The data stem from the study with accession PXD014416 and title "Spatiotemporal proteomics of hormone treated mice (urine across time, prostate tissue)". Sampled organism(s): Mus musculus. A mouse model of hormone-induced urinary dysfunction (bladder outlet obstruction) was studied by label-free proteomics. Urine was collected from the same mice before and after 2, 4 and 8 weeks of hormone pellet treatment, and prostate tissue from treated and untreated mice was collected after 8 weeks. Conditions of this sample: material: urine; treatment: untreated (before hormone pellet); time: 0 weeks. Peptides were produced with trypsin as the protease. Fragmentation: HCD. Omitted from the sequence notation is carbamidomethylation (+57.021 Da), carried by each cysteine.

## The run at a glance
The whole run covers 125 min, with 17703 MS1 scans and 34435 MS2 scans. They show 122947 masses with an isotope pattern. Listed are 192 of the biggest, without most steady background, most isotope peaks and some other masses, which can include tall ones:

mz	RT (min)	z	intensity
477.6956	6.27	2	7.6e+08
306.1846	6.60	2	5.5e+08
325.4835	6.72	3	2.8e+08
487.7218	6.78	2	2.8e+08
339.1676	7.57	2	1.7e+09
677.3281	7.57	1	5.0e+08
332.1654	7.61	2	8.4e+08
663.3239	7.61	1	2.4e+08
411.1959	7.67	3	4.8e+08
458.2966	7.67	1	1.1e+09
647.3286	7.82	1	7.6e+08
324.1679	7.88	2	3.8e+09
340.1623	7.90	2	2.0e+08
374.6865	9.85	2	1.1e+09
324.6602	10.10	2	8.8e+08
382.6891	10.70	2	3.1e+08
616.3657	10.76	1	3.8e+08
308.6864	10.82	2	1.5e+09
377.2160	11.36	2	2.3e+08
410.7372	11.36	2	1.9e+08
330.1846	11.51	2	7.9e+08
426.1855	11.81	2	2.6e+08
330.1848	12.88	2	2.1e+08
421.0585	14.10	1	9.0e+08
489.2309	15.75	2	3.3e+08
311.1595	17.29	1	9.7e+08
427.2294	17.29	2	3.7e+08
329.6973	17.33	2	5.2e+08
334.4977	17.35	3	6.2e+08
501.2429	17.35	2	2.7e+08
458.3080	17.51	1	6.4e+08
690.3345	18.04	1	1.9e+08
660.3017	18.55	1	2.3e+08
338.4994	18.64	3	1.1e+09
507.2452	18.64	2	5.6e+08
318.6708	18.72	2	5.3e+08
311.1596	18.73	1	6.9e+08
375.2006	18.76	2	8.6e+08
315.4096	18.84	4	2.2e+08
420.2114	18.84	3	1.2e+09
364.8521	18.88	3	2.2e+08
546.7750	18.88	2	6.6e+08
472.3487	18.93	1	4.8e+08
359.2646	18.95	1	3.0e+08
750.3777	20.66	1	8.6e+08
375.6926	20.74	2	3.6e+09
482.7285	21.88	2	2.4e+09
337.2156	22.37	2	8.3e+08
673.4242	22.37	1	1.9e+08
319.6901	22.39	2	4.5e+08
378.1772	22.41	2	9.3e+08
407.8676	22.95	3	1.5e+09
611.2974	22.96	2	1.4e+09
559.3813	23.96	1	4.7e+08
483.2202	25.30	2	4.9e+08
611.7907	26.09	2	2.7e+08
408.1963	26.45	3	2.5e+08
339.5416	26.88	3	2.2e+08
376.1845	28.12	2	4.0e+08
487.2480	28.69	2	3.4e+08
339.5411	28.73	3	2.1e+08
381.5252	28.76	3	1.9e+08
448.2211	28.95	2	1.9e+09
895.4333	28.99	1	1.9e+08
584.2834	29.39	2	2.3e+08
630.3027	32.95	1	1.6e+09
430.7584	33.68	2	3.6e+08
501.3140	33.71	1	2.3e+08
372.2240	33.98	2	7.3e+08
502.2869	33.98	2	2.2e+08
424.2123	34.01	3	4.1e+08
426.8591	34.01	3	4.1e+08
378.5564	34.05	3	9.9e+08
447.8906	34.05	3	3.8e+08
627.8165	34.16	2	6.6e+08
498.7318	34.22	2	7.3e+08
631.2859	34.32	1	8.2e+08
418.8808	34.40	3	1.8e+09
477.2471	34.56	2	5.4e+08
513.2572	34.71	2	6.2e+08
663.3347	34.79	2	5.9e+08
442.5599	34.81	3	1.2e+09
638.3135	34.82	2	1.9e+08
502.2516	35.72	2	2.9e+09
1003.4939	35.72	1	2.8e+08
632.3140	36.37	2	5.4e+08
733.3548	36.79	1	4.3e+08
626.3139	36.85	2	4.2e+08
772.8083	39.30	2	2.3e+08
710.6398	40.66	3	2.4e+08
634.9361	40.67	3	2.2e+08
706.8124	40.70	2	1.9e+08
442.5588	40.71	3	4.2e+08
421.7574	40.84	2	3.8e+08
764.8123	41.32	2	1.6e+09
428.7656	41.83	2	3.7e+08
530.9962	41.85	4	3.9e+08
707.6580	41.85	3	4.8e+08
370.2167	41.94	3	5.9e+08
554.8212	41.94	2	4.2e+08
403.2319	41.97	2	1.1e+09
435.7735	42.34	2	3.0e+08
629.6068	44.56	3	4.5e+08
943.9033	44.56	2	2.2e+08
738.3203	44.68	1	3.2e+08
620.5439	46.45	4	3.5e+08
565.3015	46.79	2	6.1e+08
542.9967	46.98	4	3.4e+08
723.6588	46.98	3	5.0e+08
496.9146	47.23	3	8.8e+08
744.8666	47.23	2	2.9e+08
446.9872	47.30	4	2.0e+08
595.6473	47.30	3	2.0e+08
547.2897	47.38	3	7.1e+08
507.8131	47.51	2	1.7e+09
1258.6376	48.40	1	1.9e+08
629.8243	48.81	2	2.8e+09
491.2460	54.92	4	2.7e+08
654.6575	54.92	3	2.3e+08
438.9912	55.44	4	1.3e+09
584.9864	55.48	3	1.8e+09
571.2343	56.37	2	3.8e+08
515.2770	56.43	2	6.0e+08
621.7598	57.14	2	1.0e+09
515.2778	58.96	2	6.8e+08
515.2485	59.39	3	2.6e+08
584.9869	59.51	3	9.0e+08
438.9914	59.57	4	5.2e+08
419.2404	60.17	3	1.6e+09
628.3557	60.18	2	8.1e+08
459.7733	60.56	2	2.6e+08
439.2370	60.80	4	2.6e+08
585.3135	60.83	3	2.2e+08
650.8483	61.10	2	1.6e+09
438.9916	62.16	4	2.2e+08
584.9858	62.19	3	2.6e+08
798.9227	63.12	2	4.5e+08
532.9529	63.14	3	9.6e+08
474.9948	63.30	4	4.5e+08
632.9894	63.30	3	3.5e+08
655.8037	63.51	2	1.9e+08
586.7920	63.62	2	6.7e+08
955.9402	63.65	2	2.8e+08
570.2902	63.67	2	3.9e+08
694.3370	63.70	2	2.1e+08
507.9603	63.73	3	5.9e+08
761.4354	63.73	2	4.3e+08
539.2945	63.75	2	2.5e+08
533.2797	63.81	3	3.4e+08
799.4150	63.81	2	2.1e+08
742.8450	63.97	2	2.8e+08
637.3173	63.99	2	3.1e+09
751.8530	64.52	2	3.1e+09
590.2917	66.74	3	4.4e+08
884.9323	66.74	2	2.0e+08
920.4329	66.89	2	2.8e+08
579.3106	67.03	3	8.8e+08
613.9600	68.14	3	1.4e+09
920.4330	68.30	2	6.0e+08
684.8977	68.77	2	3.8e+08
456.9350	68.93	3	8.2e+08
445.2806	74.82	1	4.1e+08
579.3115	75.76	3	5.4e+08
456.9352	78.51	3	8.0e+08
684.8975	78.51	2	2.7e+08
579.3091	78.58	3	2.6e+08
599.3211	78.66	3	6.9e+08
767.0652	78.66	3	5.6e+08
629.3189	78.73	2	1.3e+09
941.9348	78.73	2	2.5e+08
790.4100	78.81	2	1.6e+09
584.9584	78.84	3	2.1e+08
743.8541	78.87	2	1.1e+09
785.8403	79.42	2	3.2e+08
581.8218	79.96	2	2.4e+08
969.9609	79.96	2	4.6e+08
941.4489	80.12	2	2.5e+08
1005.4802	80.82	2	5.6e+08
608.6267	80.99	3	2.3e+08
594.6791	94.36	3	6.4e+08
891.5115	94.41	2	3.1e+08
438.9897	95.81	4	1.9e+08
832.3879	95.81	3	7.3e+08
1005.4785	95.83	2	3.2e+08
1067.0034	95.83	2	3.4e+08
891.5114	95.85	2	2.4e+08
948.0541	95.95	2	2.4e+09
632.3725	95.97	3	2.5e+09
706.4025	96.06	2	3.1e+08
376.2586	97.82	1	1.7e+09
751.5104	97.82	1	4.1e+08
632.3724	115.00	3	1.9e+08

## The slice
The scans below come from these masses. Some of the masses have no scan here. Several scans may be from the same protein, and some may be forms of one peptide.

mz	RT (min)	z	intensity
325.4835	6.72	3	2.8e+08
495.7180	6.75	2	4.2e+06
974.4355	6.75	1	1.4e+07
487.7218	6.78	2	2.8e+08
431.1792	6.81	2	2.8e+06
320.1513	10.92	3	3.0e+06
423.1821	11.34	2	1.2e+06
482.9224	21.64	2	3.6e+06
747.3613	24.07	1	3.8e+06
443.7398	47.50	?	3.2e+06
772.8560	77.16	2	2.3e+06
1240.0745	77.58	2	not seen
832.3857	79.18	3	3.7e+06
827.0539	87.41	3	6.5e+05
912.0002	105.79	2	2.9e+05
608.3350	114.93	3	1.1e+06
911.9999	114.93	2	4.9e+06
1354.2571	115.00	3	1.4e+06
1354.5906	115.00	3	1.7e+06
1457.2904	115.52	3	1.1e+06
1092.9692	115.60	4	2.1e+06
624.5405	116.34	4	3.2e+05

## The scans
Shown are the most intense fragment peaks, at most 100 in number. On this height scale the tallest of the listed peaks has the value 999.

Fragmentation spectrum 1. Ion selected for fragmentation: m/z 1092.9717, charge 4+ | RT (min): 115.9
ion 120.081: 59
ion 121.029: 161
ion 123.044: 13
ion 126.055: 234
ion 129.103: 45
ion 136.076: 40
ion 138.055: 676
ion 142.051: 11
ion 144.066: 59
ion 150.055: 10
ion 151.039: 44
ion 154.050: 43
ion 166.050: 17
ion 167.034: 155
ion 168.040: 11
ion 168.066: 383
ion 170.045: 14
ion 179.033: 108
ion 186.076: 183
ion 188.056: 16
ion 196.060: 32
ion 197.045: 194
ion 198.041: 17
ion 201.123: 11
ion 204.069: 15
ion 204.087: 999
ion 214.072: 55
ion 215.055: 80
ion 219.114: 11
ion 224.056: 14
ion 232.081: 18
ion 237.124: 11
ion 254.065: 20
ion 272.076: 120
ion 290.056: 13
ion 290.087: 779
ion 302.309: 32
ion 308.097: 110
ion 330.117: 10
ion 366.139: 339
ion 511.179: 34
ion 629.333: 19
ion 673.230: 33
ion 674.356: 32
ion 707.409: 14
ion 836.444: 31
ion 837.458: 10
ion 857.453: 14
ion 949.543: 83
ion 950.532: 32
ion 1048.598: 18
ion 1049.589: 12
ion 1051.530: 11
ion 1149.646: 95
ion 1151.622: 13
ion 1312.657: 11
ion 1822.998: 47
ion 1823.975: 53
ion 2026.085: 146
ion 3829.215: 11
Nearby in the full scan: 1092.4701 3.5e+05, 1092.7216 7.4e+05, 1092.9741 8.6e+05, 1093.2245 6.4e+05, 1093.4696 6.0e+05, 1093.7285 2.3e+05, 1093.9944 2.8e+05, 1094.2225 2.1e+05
What it could be:
  AFVEN[Glycan:HexNAc4Hex5NeuGc3]ITVLENSLVFK with an M+2 precursor, probability 90%
Peak identities:
120.08  Imm-F
129.10  y1-H2O
138.06  ox HexNAc fragment
144.07  ox HexNAc fragment
168.07  ox HexNAc-2H2O
186.08  ox HexNAc-H2O
201.12  internal TV
204.09  ox HexNAc
219.11  b2
290.09  ox NeuGc-H2O
308.10  ox NeuGc
366.14  ox HexHexNAc
674.36  b6
707.41  y6
836.44  y7
857.45  b8-NH3
949.54  y8
1048.60  y9
1149.65  y10
1823.00  Y0
2026.09  Y1

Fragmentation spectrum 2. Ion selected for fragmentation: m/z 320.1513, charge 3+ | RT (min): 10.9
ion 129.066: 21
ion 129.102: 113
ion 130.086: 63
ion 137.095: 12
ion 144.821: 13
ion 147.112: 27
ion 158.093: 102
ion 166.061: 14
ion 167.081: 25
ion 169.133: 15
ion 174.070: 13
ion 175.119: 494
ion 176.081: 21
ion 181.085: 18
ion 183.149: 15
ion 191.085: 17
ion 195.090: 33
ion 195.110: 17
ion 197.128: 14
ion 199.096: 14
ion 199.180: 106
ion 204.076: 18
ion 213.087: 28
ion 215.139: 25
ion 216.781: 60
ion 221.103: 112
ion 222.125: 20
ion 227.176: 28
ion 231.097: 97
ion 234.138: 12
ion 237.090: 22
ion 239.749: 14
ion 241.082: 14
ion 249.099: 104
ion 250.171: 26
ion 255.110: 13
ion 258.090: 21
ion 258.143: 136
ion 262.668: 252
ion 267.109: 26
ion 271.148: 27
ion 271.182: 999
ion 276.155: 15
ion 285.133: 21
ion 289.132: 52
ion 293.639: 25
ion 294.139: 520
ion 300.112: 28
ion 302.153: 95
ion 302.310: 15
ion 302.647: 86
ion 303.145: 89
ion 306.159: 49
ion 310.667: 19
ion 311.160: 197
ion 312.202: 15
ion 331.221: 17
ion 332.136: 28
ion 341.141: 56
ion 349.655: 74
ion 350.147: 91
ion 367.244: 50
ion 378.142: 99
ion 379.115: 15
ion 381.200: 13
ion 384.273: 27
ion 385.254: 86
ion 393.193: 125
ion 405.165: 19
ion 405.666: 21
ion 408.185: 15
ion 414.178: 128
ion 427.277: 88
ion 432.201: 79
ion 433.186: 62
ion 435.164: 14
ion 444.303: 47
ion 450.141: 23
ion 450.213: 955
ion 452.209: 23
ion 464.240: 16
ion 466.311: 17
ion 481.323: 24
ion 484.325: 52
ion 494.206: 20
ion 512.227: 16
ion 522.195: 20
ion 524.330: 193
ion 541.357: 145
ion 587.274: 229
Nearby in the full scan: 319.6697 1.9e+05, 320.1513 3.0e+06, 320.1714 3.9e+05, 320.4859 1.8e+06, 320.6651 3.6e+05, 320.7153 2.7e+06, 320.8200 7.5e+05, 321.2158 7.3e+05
What it could be:
  IEEHGSMR, probability 99%
Peak identities:
158.09  y1-NH3
175.12  y1
215.14  a2
249.10  internal EH-H2O
267.11  internal EH
285.13  y5-H2O++
289.13  y2-NH3
294.14  y5++
306.16  y2
349.66  y6-H2O++
350.15  y6-NH3++
393.19  y3
414.18  y7-H2O++
432.20  y4-H2O
433.19  y4-NH3
450.21  y4
587.27  y5

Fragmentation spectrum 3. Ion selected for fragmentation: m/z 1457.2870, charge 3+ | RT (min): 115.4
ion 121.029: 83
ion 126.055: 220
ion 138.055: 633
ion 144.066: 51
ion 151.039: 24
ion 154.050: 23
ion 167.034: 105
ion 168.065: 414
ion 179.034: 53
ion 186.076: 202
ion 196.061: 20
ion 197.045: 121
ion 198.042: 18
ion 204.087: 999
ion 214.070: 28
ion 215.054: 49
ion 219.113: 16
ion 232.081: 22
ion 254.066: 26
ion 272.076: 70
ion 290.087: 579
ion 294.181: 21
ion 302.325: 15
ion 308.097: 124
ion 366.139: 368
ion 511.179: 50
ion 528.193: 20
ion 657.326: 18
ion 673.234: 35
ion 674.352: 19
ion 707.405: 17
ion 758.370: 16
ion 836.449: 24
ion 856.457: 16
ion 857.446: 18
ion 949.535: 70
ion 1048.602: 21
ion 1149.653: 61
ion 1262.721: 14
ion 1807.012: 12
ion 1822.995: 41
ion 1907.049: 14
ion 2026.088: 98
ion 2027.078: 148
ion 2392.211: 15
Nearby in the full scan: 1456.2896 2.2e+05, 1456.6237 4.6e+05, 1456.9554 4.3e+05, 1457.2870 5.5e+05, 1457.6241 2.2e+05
What it could be:
  AFVENITVLENSLVFK carrying about 2545 Da of N-glycan of unsettled composition, taking the precursor as the M+2 isotope peak, probability 90%
Peak identities:
138.06  ox HexNAc fragment
144.07  ox HexNAc fragment
168.07  ox HexNAc-2H2O
186.08  ox HexNAc-H2O
204.09  ox HexNAc
219.11  b2
290.09  ox NeuGc-H2O
294.18  y2
308.10  ox NeuGc
366.14  ox HexHexNAc
528.19  ox Hex2HexNAc
657.33  b6-NH3
674.35  b6
707.41  y6
758.37  b7-NH3
836.45  y7
856.46  b8-H2O
857.45  b8-NH3
949.54  y8
1048.60  y9
1149.65  y10
1262.72  y11
1823.00  Y0
2026.09  Y1
2027.08  Y1 M+1

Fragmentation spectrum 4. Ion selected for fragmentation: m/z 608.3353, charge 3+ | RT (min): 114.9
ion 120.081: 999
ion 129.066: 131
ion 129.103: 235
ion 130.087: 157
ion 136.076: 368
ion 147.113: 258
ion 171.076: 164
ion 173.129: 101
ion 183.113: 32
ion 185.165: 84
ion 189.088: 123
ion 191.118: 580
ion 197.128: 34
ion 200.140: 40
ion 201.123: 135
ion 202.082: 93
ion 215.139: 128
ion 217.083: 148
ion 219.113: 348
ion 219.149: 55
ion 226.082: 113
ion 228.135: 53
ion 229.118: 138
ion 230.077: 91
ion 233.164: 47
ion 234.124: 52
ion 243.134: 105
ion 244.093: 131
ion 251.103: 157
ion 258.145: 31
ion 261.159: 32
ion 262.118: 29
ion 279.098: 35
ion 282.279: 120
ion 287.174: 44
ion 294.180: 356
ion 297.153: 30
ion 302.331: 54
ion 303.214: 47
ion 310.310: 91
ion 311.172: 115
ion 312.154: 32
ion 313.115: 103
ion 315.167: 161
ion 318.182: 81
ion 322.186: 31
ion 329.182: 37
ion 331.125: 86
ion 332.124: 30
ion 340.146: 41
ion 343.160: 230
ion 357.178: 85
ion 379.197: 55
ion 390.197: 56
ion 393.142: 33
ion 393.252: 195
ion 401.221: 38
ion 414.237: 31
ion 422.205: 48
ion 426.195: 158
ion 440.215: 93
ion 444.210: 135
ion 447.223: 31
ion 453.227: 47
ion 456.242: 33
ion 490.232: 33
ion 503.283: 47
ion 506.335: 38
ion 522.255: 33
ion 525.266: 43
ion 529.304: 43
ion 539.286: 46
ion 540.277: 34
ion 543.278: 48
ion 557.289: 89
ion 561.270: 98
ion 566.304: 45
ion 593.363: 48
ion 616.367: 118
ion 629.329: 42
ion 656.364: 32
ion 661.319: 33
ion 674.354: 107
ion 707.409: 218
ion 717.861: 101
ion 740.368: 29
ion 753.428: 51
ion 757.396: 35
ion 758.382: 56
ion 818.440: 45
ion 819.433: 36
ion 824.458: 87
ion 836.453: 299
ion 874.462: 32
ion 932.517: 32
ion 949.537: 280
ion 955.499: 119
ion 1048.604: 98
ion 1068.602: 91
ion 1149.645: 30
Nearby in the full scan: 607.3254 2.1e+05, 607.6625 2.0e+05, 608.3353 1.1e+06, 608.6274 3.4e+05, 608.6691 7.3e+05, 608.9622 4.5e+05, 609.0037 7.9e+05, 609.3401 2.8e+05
What it could be:
  AFVENITVLENSLVFK, probability 99%
Peak identities:
120.08  Imm-F
129.10  y1-H2O
130.09  y1-NH3
147.11  y1
173.13  internal TV-CO
183.11  internal TV-H2O
191.12  a2
197.13  y3++
200.14  internal NI-CO
201.12  internal TV
202.08  internal NS
215.14  internal IT
219.11  b2
226.08  internal EN-H2O
228.14  internal NI
229.12  internal VE
243.13  internal LE
244.09  internal EN
294.18  y2
297.15  internal NSL-H2O
311.17  internal NIT-H2O
313.12  internal ENS-H2O
315.17  internal NSL
318.18  b3
329.18  internal NIT
331.13  internal ENS
343.16  internal VEN
357.18  internal ENI
393.25  y3
414.24  internal NSLV
444.21  internal LENS
447.22  b4
456.24  internal VENI
490.23  internal FVEN
506.34  y4
561.27  b5
593.36  y5
674.35  b6
707.41  y6
757.40  b7-H2O
758.38  b7-NH3
818.44  y7-H2O
819.43  y7-NH3
836.45  y7
874.46  b8
932.52  y8-NH3
949.54  y8
1048.60  y9
1149.65  y10
Probable second peptide in the scan: TDYDNFLMAHLINEK (3+, m/z 608.63): b2 217.08, y3 390.20, y4 503.28, y5 616.37, y6 753.43, y7 824.46, y8 955.50

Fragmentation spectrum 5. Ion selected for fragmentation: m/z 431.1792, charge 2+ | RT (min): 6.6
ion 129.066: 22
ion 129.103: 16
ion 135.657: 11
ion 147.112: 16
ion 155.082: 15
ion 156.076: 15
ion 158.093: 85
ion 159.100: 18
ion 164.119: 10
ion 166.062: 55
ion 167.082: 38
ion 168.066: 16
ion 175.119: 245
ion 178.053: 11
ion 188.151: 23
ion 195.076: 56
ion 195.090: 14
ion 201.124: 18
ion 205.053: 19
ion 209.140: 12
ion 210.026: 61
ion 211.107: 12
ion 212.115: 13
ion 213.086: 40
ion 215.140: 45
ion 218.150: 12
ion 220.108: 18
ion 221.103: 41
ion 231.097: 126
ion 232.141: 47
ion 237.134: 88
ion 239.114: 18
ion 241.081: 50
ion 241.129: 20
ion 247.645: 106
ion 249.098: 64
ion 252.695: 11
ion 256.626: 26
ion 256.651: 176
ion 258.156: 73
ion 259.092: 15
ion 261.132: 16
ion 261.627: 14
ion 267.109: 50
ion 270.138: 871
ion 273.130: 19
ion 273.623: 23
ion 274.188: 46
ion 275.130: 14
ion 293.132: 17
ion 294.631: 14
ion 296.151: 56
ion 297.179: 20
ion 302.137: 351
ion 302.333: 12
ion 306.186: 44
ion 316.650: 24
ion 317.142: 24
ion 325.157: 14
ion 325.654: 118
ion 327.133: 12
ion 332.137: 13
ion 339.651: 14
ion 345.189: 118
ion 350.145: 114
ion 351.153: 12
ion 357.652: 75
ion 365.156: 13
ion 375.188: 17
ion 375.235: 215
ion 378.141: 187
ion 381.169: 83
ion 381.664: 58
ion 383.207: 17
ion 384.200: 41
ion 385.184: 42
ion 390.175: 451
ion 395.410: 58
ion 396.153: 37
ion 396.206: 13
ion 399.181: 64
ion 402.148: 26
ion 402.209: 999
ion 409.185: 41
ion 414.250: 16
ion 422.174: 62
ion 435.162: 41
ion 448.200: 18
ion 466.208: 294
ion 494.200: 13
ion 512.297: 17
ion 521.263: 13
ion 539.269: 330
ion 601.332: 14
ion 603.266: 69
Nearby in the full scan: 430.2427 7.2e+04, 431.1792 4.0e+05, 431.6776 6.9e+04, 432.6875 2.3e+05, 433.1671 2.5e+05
What it could be:
  EEHGSM[Oxidation]R, probability 90%
Peak identities:
158.09  y1-NH3
175.12  y1
231.10  a2
241.08  b2-H2O
258.16  y2-CH4SO
259.09  b2
270.14  y5-CH4SO++
293.13  y5-H2O++
302.14  y5++
345.19  y3-CH4SO
357.65  y6-H2O++
378.14  b3-H2O
396.15  b3
399.18  precursor-CH4SO++
402.21  y4-CH4SO
409.19  y3
422.17  precursor-H2O++
435.16  b4-H2O
448.20  y4-H2O
466.21  y4
539.27  y5-CH4SO
603.27  y5

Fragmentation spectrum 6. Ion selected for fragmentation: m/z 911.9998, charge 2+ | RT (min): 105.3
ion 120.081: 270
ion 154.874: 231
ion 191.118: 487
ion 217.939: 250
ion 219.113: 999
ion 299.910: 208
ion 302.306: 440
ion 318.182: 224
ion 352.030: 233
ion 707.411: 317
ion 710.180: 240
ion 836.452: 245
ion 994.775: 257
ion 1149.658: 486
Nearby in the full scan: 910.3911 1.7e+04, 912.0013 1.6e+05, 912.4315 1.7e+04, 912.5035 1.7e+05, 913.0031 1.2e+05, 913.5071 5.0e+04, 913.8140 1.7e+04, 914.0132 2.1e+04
The same neutral mass as scan 4, at another charge, but 10 min earlier. The peaks in common include scan 4's b2, b3, y6, y7 and y10.
What it could be:
  AFVENITVLENSLVFK, probability 90%
Peak identities:
120.08  Imm-F
191.12  a2
219.11  b2
318.18  b3
707.41  y6
836.45  y7
1149.66  y10

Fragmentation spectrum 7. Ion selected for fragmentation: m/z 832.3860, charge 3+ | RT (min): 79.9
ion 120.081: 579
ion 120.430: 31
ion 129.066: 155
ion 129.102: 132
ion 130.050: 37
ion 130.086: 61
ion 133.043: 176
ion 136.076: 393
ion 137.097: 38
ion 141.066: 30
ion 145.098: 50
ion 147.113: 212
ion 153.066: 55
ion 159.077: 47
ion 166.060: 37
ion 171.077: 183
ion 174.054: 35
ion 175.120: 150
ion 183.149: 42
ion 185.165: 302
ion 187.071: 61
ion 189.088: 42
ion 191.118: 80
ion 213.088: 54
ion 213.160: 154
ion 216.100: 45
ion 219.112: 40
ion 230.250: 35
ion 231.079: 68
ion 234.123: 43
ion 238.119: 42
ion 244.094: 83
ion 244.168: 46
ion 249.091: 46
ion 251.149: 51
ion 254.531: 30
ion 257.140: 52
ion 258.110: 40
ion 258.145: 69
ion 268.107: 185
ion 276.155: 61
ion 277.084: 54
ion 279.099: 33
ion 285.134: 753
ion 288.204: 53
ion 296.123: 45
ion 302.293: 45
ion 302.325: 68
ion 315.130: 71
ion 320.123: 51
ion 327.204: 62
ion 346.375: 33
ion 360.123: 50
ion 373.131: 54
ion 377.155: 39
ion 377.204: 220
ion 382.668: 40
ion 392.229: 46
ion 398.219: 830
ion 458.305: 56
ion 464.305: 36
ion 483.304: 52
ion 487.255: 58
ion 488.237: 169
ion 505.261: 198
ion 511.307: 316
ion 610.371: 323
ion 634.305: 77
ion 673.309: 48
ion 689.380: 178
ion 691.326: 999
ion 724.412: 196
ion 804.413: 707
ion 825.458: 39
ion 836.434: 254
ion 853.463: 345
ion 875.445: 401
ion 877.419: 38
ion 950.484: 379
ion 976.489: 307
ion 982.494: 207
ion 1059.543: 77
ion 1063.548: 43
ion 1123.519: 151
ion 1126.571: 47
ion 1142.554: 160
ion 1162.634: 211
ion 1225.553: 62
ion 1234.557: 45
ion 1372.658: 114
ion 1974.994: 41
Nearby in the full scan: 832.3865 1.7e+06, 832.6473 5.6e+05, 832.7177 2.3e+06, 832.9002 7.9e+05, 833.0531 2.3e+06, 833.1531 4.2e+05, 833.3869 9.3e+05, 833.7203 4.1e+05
What it could be:
  FHLIVNEECTEM[Oxidation]TAIGEQTEK, probability 99%
Peak identities:
120.08  Imm-F
129.10  y1-H2O
130.09  y1-NH3
133.04  Imm-C(cam)
147.11  y1
159.08  internal GE-CO
185.17  internal IV-CO
187.07  internal GE
213.16  internal IV
216.10  internal NE-CO
231.08  internal M[Oxidation]T-H2O
244.09  internal NE
249.09  internal M[Oxidation]T
251.15  internal HL
257.14  a2
258.11  internal EQ
258.15  y2-H2O
276.16  y2
277.08  internal EM[Oxidation]
285.13  b2
315.13  internal GEQ
327.20  internal IVN
377.20  y3
398.22  b3
483.30  a4
487.26  y4-H2O
488.24  y4-NH3
505.26  y4
511.31  b4
610.37  b5
634.31  y5
673.31  y6-H2O
691.33  y6
724.41  b6
804.41  y7
825.46  a7
836.43  b7-NH3
853.46  b7
875.45  y8
976.49  y9
982.49  b8
1123.52  y10
1225.55  b10-H2O
1234.56  y11-H2O

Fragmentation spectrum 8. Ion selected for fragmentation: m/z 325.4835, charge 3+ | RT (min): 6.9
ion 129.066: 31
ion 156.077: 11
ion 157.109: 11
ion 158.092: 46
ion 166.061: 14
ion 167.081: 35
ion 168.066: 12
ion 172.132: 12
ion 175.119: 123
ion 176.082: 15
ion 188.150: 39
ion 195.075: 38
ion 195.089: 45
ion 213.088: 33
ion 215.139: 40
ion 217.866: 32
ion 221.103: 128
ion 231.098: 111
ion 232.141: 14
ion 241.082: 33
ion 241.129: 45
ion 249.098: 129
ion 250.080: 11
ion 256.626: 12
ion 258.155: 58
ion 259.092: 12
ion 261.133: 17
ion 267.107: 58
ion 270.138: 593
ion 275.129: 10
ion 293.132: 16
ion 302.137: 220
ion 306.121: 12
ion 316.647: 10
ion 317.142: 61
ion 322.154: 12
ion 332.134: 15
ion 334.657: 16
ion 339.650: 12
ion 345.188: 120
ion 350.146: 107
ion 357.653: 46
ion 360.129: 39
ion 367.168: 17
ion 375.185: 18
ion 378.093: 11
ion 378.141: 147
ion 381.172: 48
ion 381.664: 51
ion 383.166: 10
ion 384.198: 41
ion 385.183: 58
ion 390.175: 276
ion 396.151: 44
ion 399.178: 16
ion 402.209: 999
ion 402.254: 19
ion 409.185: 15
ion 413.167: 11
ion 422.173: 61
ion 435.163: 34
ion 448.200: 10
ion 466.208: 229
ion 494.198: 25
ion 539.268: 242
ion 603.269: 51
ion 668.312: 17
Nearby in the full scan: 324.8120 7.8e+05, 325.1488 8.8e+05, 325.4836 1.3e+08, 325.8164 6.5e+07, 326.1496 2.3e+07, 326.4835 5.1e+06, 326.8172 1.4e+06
Compared with scan 2, the neutral mass is about 16.00 Da heavier. The peaks in common include that scan's y1. Shifted by that mass, divided by the ion's charge: scan 2's y2 to 322.15, y3 to 409.19, y4 to 466.21, y5 to 603.27, y5++ to 302.14.
What it could be:
  IEEHGSM[Oxidation]R, probability 99%
Peak identities:
157.11  y1-H2O
158.09  y1-NH3
175.12  y1
215.14  a2
258.16  y2-CH4SO
270.14  y5-CH4SO++
293.13  y5-H2O++
302.14  y5++
322.15  y2
345.19  y3-CH4SO
357.65  y6-H2O++
402.21  y4-CH4SO
409.19  y3
422.17  y7-H2O++
448.20  y4-H2O
466.21  y4
539.27  y5-CH4SO
603.27  y5
668.31  y6-CH4SO

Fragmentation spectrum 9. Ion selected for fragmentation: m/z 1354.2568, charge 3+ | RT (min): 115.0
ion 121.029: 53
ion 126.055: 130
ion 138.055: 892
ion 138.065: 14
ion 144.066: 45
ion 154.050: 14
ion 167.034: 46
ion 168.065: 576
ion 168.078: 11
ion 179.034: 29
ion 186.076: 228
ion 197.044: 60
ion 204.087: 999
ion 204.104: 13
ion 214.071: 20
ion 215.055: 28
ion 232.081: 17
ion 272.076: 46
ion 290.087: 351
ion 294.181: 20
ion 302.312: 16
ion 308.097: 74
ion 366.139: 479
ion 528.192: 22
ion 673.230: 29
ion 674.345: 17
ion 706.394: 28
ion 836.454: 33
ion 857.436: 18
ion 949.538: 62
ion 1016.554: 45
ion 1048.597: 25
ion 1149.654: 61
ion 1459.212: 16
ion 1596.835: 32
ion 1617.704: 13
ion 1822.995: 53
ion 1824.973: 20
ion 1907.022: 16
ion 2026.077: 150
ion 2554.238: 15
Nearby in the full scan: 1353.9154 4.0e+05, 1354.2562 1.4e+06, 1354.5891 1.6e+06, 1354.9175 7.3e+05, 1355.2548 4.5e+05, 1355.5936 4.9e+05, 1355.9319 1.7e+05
What it could be:
  AFVEN[Glycan:HexNAc4Hex5NeuGc2]ITVLENSLVFK with an M+1 precursor, probability 90%
Peak identities:
138.06  ox HexNAc fragment
144.07  ox HexNAc fragment
168.07  ox HexNAc-2H2O
186.08  ox HexNAc-H2O
204.09  ox HexNAc
290.09  ox NeuGc-H2O
294.18  y2
308.10  ox NeuGc
366.14  ox HexHexNAc
528.19  ox Hex2HexNAc
674.35  b6
836.45  y7
857.44  b8-NH3
949.54  y8
1048.60  y9
1149.65  y10
1823.00  Y0
2026.08  Y1

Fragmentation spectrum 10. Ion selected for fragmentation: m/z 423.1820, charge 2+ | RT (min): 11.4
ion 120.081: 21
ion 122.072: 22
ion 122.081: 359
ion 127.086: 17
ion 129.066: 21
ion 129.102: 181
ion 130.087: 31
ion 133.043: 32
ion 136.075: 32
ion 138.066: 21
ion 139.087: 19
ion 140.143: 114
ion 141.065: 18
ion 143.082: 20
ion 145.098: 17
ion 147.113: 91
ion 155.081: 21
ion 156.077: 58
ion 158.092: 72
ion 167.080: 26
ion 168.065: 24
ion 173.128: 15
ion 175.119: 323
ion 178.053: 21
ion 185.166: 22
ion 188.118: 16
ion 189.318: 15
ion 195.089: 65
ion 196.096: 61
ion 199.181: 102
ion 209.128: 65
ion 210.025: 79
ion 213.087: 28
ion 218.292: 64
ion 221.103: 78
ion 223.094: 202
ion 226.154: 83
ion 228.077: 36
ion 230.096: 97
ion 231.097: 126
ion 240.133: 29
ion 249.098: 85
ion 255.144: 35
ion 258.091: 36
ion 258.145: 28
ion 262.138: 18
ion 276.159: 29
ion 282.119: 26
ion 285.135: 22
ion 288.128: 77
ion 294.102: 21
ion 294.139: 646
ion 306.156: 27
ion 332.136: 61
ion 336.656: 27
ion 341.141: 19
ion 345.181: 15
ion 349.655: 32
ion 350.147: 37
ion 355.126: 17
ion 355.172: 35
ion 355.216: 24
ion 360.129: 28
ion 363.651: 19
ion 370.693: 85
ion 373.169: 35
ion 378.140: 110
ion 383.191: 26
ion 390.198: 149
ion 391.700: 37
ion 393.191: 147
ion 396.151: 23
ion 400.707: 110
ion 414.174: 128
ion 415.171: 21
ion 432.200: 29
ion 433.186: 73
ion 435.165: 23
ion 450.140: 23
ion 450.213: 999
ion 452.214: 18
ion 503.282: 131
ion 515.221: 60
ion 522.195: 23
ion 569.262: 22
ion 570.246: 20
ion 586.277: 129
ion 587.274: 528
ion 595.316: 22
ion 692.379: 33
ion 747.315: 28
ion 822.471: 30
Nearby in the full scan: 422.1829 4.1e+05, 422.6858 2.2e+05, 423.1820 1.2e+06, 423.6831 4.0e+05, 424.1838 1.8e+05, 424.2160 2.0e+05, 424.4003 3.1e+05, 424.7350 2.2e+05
Compared with scan 5, the neutral mass is about 15.99 Da lighter. Recurring here: that scan's b3 and y1. Moved by the same mass, divided by the ion's charge: that scan's y3 to 393.19, y4 to 450.21, y5 to 587.27, y5++ to 294.14.
What it could be:
  EEHGSMR, probability 99%
Peak identities:
158.09  y1-NH3
175.12  y1
195.09  internal HG
231.10  a2
282.12  internal HGS
285.14  y5-H2O++
294.14  y5++
306.16  y2
349.66  y6-H2O++
350.15  y6-NH3++
378.14  b3-H2O
393.19  y3
396.15  b3
414.17  precursor-H2O++
432.20  y4-H2O
433.19  y4-NH3
435.17  b4-H2O
450.21  y4
522.20  b5-H2O
569.26  y5-H2O
570.25  y5-NH3
587.27  y5

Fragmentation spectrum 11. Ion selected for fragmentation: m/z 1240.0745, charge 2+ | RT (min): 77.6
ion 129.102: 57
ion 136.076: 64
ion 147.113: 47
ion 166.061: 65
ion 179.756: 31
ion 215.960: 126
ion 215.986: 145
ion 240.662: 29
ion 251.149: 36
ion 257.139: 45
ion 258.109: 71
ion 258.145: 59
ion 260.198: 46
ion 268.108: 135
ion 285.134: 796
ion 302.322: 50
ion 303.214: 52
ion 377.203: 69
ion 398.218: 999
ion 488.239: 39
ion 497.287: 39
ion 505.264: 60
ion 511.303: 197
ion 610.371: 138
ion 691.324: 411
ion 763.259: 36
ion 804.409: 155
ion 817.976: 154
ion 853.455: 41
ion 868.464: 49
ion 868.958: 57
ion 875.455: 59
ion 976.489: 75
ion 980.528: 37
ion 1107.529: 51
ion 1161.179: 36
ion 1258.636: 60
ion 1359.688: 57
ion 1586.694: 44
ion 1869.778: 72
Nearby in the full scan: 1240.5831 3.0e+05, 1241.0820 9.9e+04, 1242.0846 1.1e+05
Relative to scan 7, the neutral mass is about 16.00 Da lighter. Shared peaks include that scan's b7, y1, y3, y4, y6, y7, y8 and y9. Shifted by that mass: that scan's y10 to 1107.53.
What it could be:
  FHLIVNEECTEMTAIGEQTEK, probability 99%
Peak identities:
129.10  y1-H2O
147.11  y1
251.15  internal HL
257.14  a2
258.11  internal EQ
258.15  y2-H2O
285.13  b2
377.20  y3
398.22  b3
488.24  y4-NH3
505.26  y4
511.30  b4
610.37  b5
691.32  y6
804.41  y7
853.46  b7
875.46  y8
976.49  y9
1107.53  y10
1586.69  b13-H2O
1869.78  y16

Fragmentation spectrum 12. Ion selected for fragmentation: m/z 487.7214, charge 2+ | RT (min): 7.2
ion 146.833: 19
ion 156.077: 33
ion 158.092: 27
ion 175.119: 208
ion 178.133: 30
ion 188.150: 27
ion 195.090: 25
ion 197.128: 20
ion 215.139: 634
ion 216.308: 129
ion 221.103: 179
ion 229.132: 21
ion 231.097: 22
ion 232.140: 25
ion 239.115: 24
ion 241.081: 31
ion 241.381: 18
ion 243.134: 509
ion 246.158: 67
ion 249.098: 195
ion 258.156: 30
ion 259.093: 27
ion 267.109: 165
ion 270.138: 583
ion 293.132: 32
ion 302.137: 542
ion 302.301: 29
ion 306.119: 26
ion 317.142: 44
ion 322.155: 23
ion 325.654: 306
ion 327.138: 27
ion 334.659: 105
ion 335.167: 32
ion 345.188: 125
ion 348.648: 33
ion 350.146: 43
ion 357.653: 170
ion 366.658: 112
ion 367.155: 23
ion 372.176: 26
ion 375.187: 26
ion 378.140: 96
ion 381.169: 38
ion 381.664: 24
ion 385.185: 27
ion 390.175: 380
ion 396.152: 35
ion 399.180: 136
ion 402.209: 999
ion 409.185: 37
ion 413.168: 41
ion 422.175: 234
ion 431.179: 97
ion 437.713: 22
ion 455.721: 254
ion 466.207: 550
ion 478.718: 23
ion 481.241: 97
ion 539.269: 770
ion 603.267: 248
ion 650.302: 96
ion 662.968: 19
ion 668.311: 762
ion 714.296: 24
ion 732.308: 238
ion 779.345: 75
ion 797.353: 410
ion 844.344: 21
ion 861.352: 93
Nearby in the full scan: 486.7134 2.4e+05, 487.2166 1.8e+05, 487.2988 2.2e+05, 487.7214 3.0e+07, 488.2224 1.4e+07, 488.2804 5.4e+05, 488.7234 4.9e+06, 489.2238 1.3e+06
The same neutral mass as scan 8, in a different charge state and at about the same time. The peaks in common include scan 8's y1, y2, y3, y4, y5 and y5++.
What it could be:
  IEEHGSM[Oxidation]R, probability 99%
Peak identities:
158.09  y1-NH3
175.12  y1
215.14  a2
243.13  b2
258.16  y2-CH4SO
270.14  y5-CH4SO++
293.13  y5-H2O++
302.14  y5++
322.16  y2
334.66  y6-CH4SO++
345.19  y3-CH4SO
357.65  y6-H2O++
366.66  y6++
372.18  b3
378.14  internal EEH-H2O
396.15  internal EEH
399.18  y7-CH4SO++
402.21  y4-CH4SO
409.19  y3
422.18  y7-H2O++
431.18  y7++
455.72  precursor-CH4SO++
466.21  y4
478.72  precursor-H2O++
539.27  y5-CH4SO
603.27  y5
668.31  y6-CH4SO
714.30  y6-H2O
732.31  y6
797.35  y7-CH4SO
861.35  y7

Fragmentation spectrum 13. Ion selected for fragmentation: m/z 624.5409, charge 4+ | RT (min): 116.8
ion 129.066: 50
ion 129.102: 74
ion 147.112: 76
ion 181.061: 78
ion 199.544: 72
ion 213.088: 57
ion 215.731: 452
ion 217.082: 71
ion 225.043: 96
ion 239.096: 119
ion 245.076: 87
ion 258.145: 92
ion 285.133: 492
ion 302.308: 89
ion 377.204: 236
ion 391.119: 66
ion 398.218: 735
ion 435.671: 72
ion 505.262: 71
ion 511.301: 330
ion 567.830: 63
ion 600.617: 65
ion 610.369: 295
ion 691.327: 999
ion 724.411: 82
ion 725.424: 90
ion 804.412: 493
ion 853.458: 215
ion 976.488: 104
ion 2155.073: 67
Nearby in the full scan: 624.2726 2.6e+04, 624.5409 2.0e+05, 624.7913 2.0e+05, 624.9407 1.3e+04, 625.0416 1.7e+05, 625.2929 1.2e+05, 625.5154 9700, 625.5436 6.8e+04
Same neutral mass as scan 7, at another charge, but 37 min later. Recurring here: scan 7's b6, b7, y1, y3, y4, y6, y7 and y9.
What it could be:
  FHLIVNEECTEM[Oxidation]TAIGEQTEK, probability 99%
Peak identities:
129.10  y1-H2O
147.11  y1
258.15  y2-H2O
285.13  b2
377.20  y3
398.22  b3
505.26  y4
511.30  b4
610.37  b5
691.33  y6
724.41  b6
804.41  y7
853.46  b7
976.49  y9

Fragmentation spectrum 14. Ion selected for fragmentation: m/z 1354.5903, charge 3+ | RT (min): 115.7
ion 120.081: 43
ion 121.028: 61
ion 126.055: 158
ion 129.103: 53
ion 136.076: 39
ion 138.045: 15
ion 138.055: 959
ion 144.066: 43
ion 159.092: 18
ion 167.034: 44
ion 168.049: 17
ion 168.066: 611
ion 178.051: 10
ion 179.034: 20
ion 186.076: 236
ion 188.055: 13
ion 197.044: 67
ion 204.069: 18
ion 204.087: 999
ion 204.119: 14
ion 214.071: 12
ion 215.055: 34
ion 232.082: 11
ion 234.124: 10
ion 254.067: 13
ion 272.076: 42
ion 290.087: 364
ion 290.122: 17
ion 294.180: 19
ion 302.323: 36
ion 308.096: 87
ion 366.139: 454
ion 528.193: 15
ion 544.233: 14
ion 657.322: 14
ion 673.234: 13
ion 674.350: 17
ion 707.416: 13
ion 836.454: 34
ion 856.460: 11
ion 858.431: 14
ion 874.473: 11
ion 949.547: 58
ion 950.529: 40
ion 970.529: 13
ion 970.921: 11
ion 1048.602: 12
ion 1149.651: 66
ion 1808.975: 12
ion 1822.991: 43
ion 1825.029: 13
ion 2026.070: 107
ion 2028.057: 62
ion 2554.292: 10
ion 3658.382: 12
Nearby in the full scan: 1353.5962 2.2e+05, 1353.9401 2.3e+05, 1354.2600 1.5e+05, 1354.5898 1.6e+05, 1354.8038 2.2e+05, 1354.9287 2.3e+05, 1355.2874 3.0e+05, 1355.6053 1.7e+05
What it could be:
  AFVEN[Glycan:HexNAc4Hex5NeuGc2]ITVLENSLVFK with an M+2 precursor, probability 90%
Peak identities:
120.08  Imm-F
129.10  y1-H2O
138.06  ox HexNAc fragment
144.07  ox HexNAc fragment
168.07  ox HexNAc-2H2O
186.08  ox HexNAc-H2O
204.09  ox HexNAc
290.09  ox NeuGc-H2O
294.18  y2
308.10  ox NeuGc
366.14  ox HexHexNAc
528.19  ox Hex2HexNAc
544.23  b5-NH3
657.32  b6-NH3
674.35  b6
707.42  y6
836.45  y7
856.46  b8-H2O
874.47  b8
949.55  y8
970.53  b9-NH3
1048.60  y9
1149.65  y10
1822.99  Y0
2026.07  Y1

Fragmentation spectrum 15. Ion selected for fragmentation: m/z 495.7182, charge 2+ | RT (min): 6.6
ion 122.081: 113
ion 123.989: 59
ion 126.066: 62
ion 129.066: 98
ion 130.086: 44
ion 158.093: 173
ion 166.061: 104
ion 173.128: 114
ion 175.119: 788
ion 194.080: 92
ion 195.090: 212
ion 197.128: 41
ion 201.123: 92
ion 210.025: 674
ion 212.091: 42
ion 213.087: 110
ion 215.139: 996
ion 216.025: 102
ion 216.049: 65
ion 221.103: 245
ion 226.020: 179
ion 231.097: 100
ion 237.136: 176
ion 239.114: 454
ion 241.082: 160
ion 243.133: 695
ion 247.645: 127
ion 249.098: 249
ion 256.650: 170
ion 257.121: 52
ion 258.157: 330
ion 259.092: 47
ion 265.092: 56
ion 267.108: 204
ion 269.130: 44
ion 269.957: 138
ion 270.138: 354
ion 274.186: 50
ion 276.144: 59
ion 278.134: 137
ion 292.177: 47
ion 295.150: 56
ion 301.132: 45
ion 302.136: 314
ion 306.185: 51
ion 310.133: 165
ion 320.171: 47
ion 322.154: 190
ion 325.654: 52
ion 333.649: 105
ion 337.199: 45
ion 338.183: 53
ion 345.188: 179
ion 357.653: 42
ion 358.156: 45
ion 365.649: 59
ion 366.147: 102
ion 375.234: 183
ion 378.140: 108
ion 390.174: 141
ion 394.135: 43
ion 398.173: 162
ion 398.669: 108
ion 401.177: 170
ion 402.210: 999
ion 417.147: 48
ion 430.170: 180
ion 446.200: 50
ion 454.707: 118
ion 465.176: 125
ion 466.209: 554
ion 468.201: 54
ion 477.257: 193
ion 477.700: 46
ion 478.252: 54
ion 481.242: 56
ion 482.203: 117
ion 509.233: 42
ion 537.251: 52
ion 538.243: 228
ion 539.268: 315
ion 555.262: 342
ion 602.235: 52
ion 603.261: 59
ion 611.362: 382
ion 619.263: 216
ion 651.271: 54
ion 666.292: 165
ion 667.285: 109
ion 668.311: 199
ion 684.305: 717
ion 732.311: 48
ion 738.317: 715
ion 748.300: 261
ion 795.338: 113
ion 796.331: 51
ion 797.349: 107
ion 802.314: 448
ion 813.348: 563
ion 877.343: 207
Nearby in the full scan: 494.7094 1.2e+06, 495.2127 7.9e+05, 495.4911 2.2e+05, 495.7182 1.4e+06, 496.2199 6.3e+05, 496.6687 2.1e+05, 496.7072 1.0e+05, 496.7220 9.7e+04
Compared with scan 8, the neutral mass is about 15.99 Da heavier. The peaks in common include scan 8's y1, y2 and y4. Shifted by that mass, divided by the ion's charge: that scan's y5 to 619.26, y5++ to 310.13.
What it could be:
  IEEH[Oxidation]GSM[Oxidation]R, probability 65%
Peak identities:
158.09  y1-NH3
175.12  y1
215.14  a2
243.13  b2
258.16  y2-CH4SO
278.13  y5-CH4SO++
301.13  y5-H2O++
310.13  y5++
322.15  y2
345.19  y3-CH4SO
365.65  y6-H2O++
366.15  y6-NH3++
402.21  y4-CH4SO
430.17  y7-H2O++
466.21  y4
555.26  y5-CH4SO
602.24  y5-NH3
619.26  y5
651.27  b6-H2O
684.31  y6-CH4SO
748.30  y6
813.35  y7-CH4SO
877.34  y7

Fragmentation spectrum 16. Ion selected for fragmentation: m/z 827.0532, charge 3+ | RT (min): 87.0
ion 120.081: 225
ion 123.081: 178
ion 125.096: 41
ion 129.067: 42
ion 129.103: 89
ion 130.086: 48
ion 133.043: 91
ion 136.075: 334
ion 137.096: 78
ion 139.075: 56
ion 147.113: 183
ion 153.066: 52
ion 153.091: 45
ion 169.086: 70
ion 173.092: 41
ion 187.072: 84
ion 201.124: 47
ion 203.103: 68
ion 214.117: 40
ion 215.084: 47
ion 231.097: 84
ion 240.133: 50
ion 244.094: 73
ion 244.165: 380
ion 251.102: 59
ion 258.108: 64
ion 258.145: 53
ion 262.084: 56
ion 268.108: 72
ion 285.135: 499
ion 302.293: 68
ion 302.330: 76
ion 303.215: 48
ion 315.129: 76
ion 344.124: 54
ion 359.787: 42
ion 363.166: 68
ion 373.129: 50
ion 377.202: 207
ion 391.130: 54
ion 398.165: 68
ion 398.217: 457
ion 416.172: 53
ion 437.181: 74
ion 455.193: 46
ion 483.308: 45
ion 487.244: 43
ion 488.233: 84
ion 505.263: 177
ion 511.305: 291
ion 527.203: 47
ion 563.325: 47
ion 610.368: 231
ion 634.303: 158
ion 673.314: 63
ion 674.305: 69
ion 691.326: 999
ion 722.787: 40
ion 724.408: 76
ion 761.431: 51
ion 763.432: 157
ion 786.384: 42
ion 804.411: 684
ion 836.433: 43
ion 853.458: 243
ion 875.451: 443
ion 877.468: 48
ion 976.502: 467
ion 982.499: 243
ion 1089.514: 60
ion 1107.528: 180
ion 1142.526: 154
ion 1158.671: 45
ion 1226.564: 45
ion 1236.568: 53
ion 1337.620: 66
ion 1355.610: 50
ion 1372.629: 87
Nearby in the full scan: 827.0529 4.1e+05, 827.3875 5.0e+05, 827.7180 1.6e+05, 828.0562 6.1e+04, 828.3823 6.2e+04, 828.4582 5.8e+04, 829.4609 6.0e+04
Same neutral mass as scan 11, in a different charge state, but 9 min later. Shared peaks include scan 11's y1, y3, y4, y6, y7, y8, y9 and y10.
What it could be:
  FHLIVNEECTEMTAIGEQTEK, probability 99%
Peak identities:
120.08  Imm-F
129.10  y1-H2O
130.09  y1-NH3
133.04  Imm-C(cam)
147.11  y1
173.09  internal TA
187.07  internal GE
203.10  internal TE-CO
214.12  internal VN
231.10  internal TE
244.09  internal NE
258.11  internal EQ
258.15  y2-H2O
262.08  internal CT
285.14  b2
315.13  internal GEQ
377.20  y3
391.13  internal ECT
398.22  b3
483.31  a4
487.24  y4-H2O
488.23  y4-NH3
505.26  y4
511.31  b4
610.37  b5
634.30  y5
673.31  y6-H2O
674.31  y6-NH3
691.33  y6
724.41  b6
786.38  y7-H2O
804.41  y7
836.43  b7-NH3
853.46  b7
875.45  y8
976.50  y9
982.50  b8
1089.51  y10-H2O
1107.53  y10
1142.53  b9
1226.56  b10-NH3
1236.57  y11
1337.62  y12
1355.61  b11-NH3
1372.63  b11

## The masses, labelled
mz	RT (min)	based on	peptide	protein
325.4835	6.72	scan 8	IEEHGSM[Oxidation]R	Mup3 (or a close relative)
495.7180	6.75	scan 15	IEEH[Oxidation]GSM[Oxidation]R (uncertain)	Mup3 (or a close relative), if the peptide is right
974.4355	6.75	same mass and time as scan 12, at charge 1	IEEHGSM[Oxidation]R	Mup3 (or a close relative)
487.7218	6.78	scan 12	IEEHGSM[Oxidation]R	Mup3 (or a close relative)
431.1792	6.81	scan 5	EEHGSM[Oxidation]R	Mup3 (or a close relative)
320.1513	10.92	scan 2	IEEHGSMR	Mup3 (or a close relative)
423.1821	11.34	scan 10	EEHGSMR	Mup3 (or a close relative)
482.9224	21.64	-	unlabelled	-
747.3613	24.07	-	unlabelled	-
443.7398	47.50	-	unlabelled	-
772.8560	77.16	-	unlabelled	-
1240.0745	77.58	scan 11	FHLIVNEECTEMTAIGEQTEK	Mup3
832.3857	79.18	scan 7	FHLIVNEECTEM[Oxidation]TAIGEQTEK	Mup3
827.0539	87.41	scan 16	FHLIVNEECTEMTAIGEQTEK	Mup3
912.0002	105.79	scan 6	AFVENITVLENSLVFK	Mup3
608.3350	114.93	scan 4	AFVENITVLENSLVFK	Mup3
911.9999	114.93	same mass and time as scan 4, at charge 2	AFVENITVLENSLVFK	Mup3
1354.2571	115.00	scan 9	AFVEN[Glycan:HexNAc4Hex5NeuGc2]ITVLENSLVFK with an M+1 precursor	Mup3
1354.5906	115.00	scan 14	AFVEN[Glycan:HexNAc4Hex5NeuGc2]ITVLENSLVFK with an M+2 precursor	Mup3
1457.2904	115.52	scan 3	AFVENITVLENSLVFK plus an N-glycan near 2545 Da; its composition is open, taking the precursor as the M+2 isotope peak	Mup3
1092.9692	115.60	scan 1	AFVEN[Glycan:HexNAc4Hex5NeuGc3]ITVLENSLVFK with an M+2 precursor	Mup3
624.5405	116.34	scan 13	FHLIVNEECTEM[Oxidation]TAIGEQTEK	Mup3

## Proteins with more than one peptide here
- Scans 1, 2, 3, 4, 5, 6, 7, 8, 9, 10, 11, 12, 13, 14 and 16: 4 peptides of Major urinary protein 3 (Mup3, P04939). These scans cover residues 54-98 of its 184 residues. 2 of the peptides could also come from a close relative. Scan 15 may belong here too.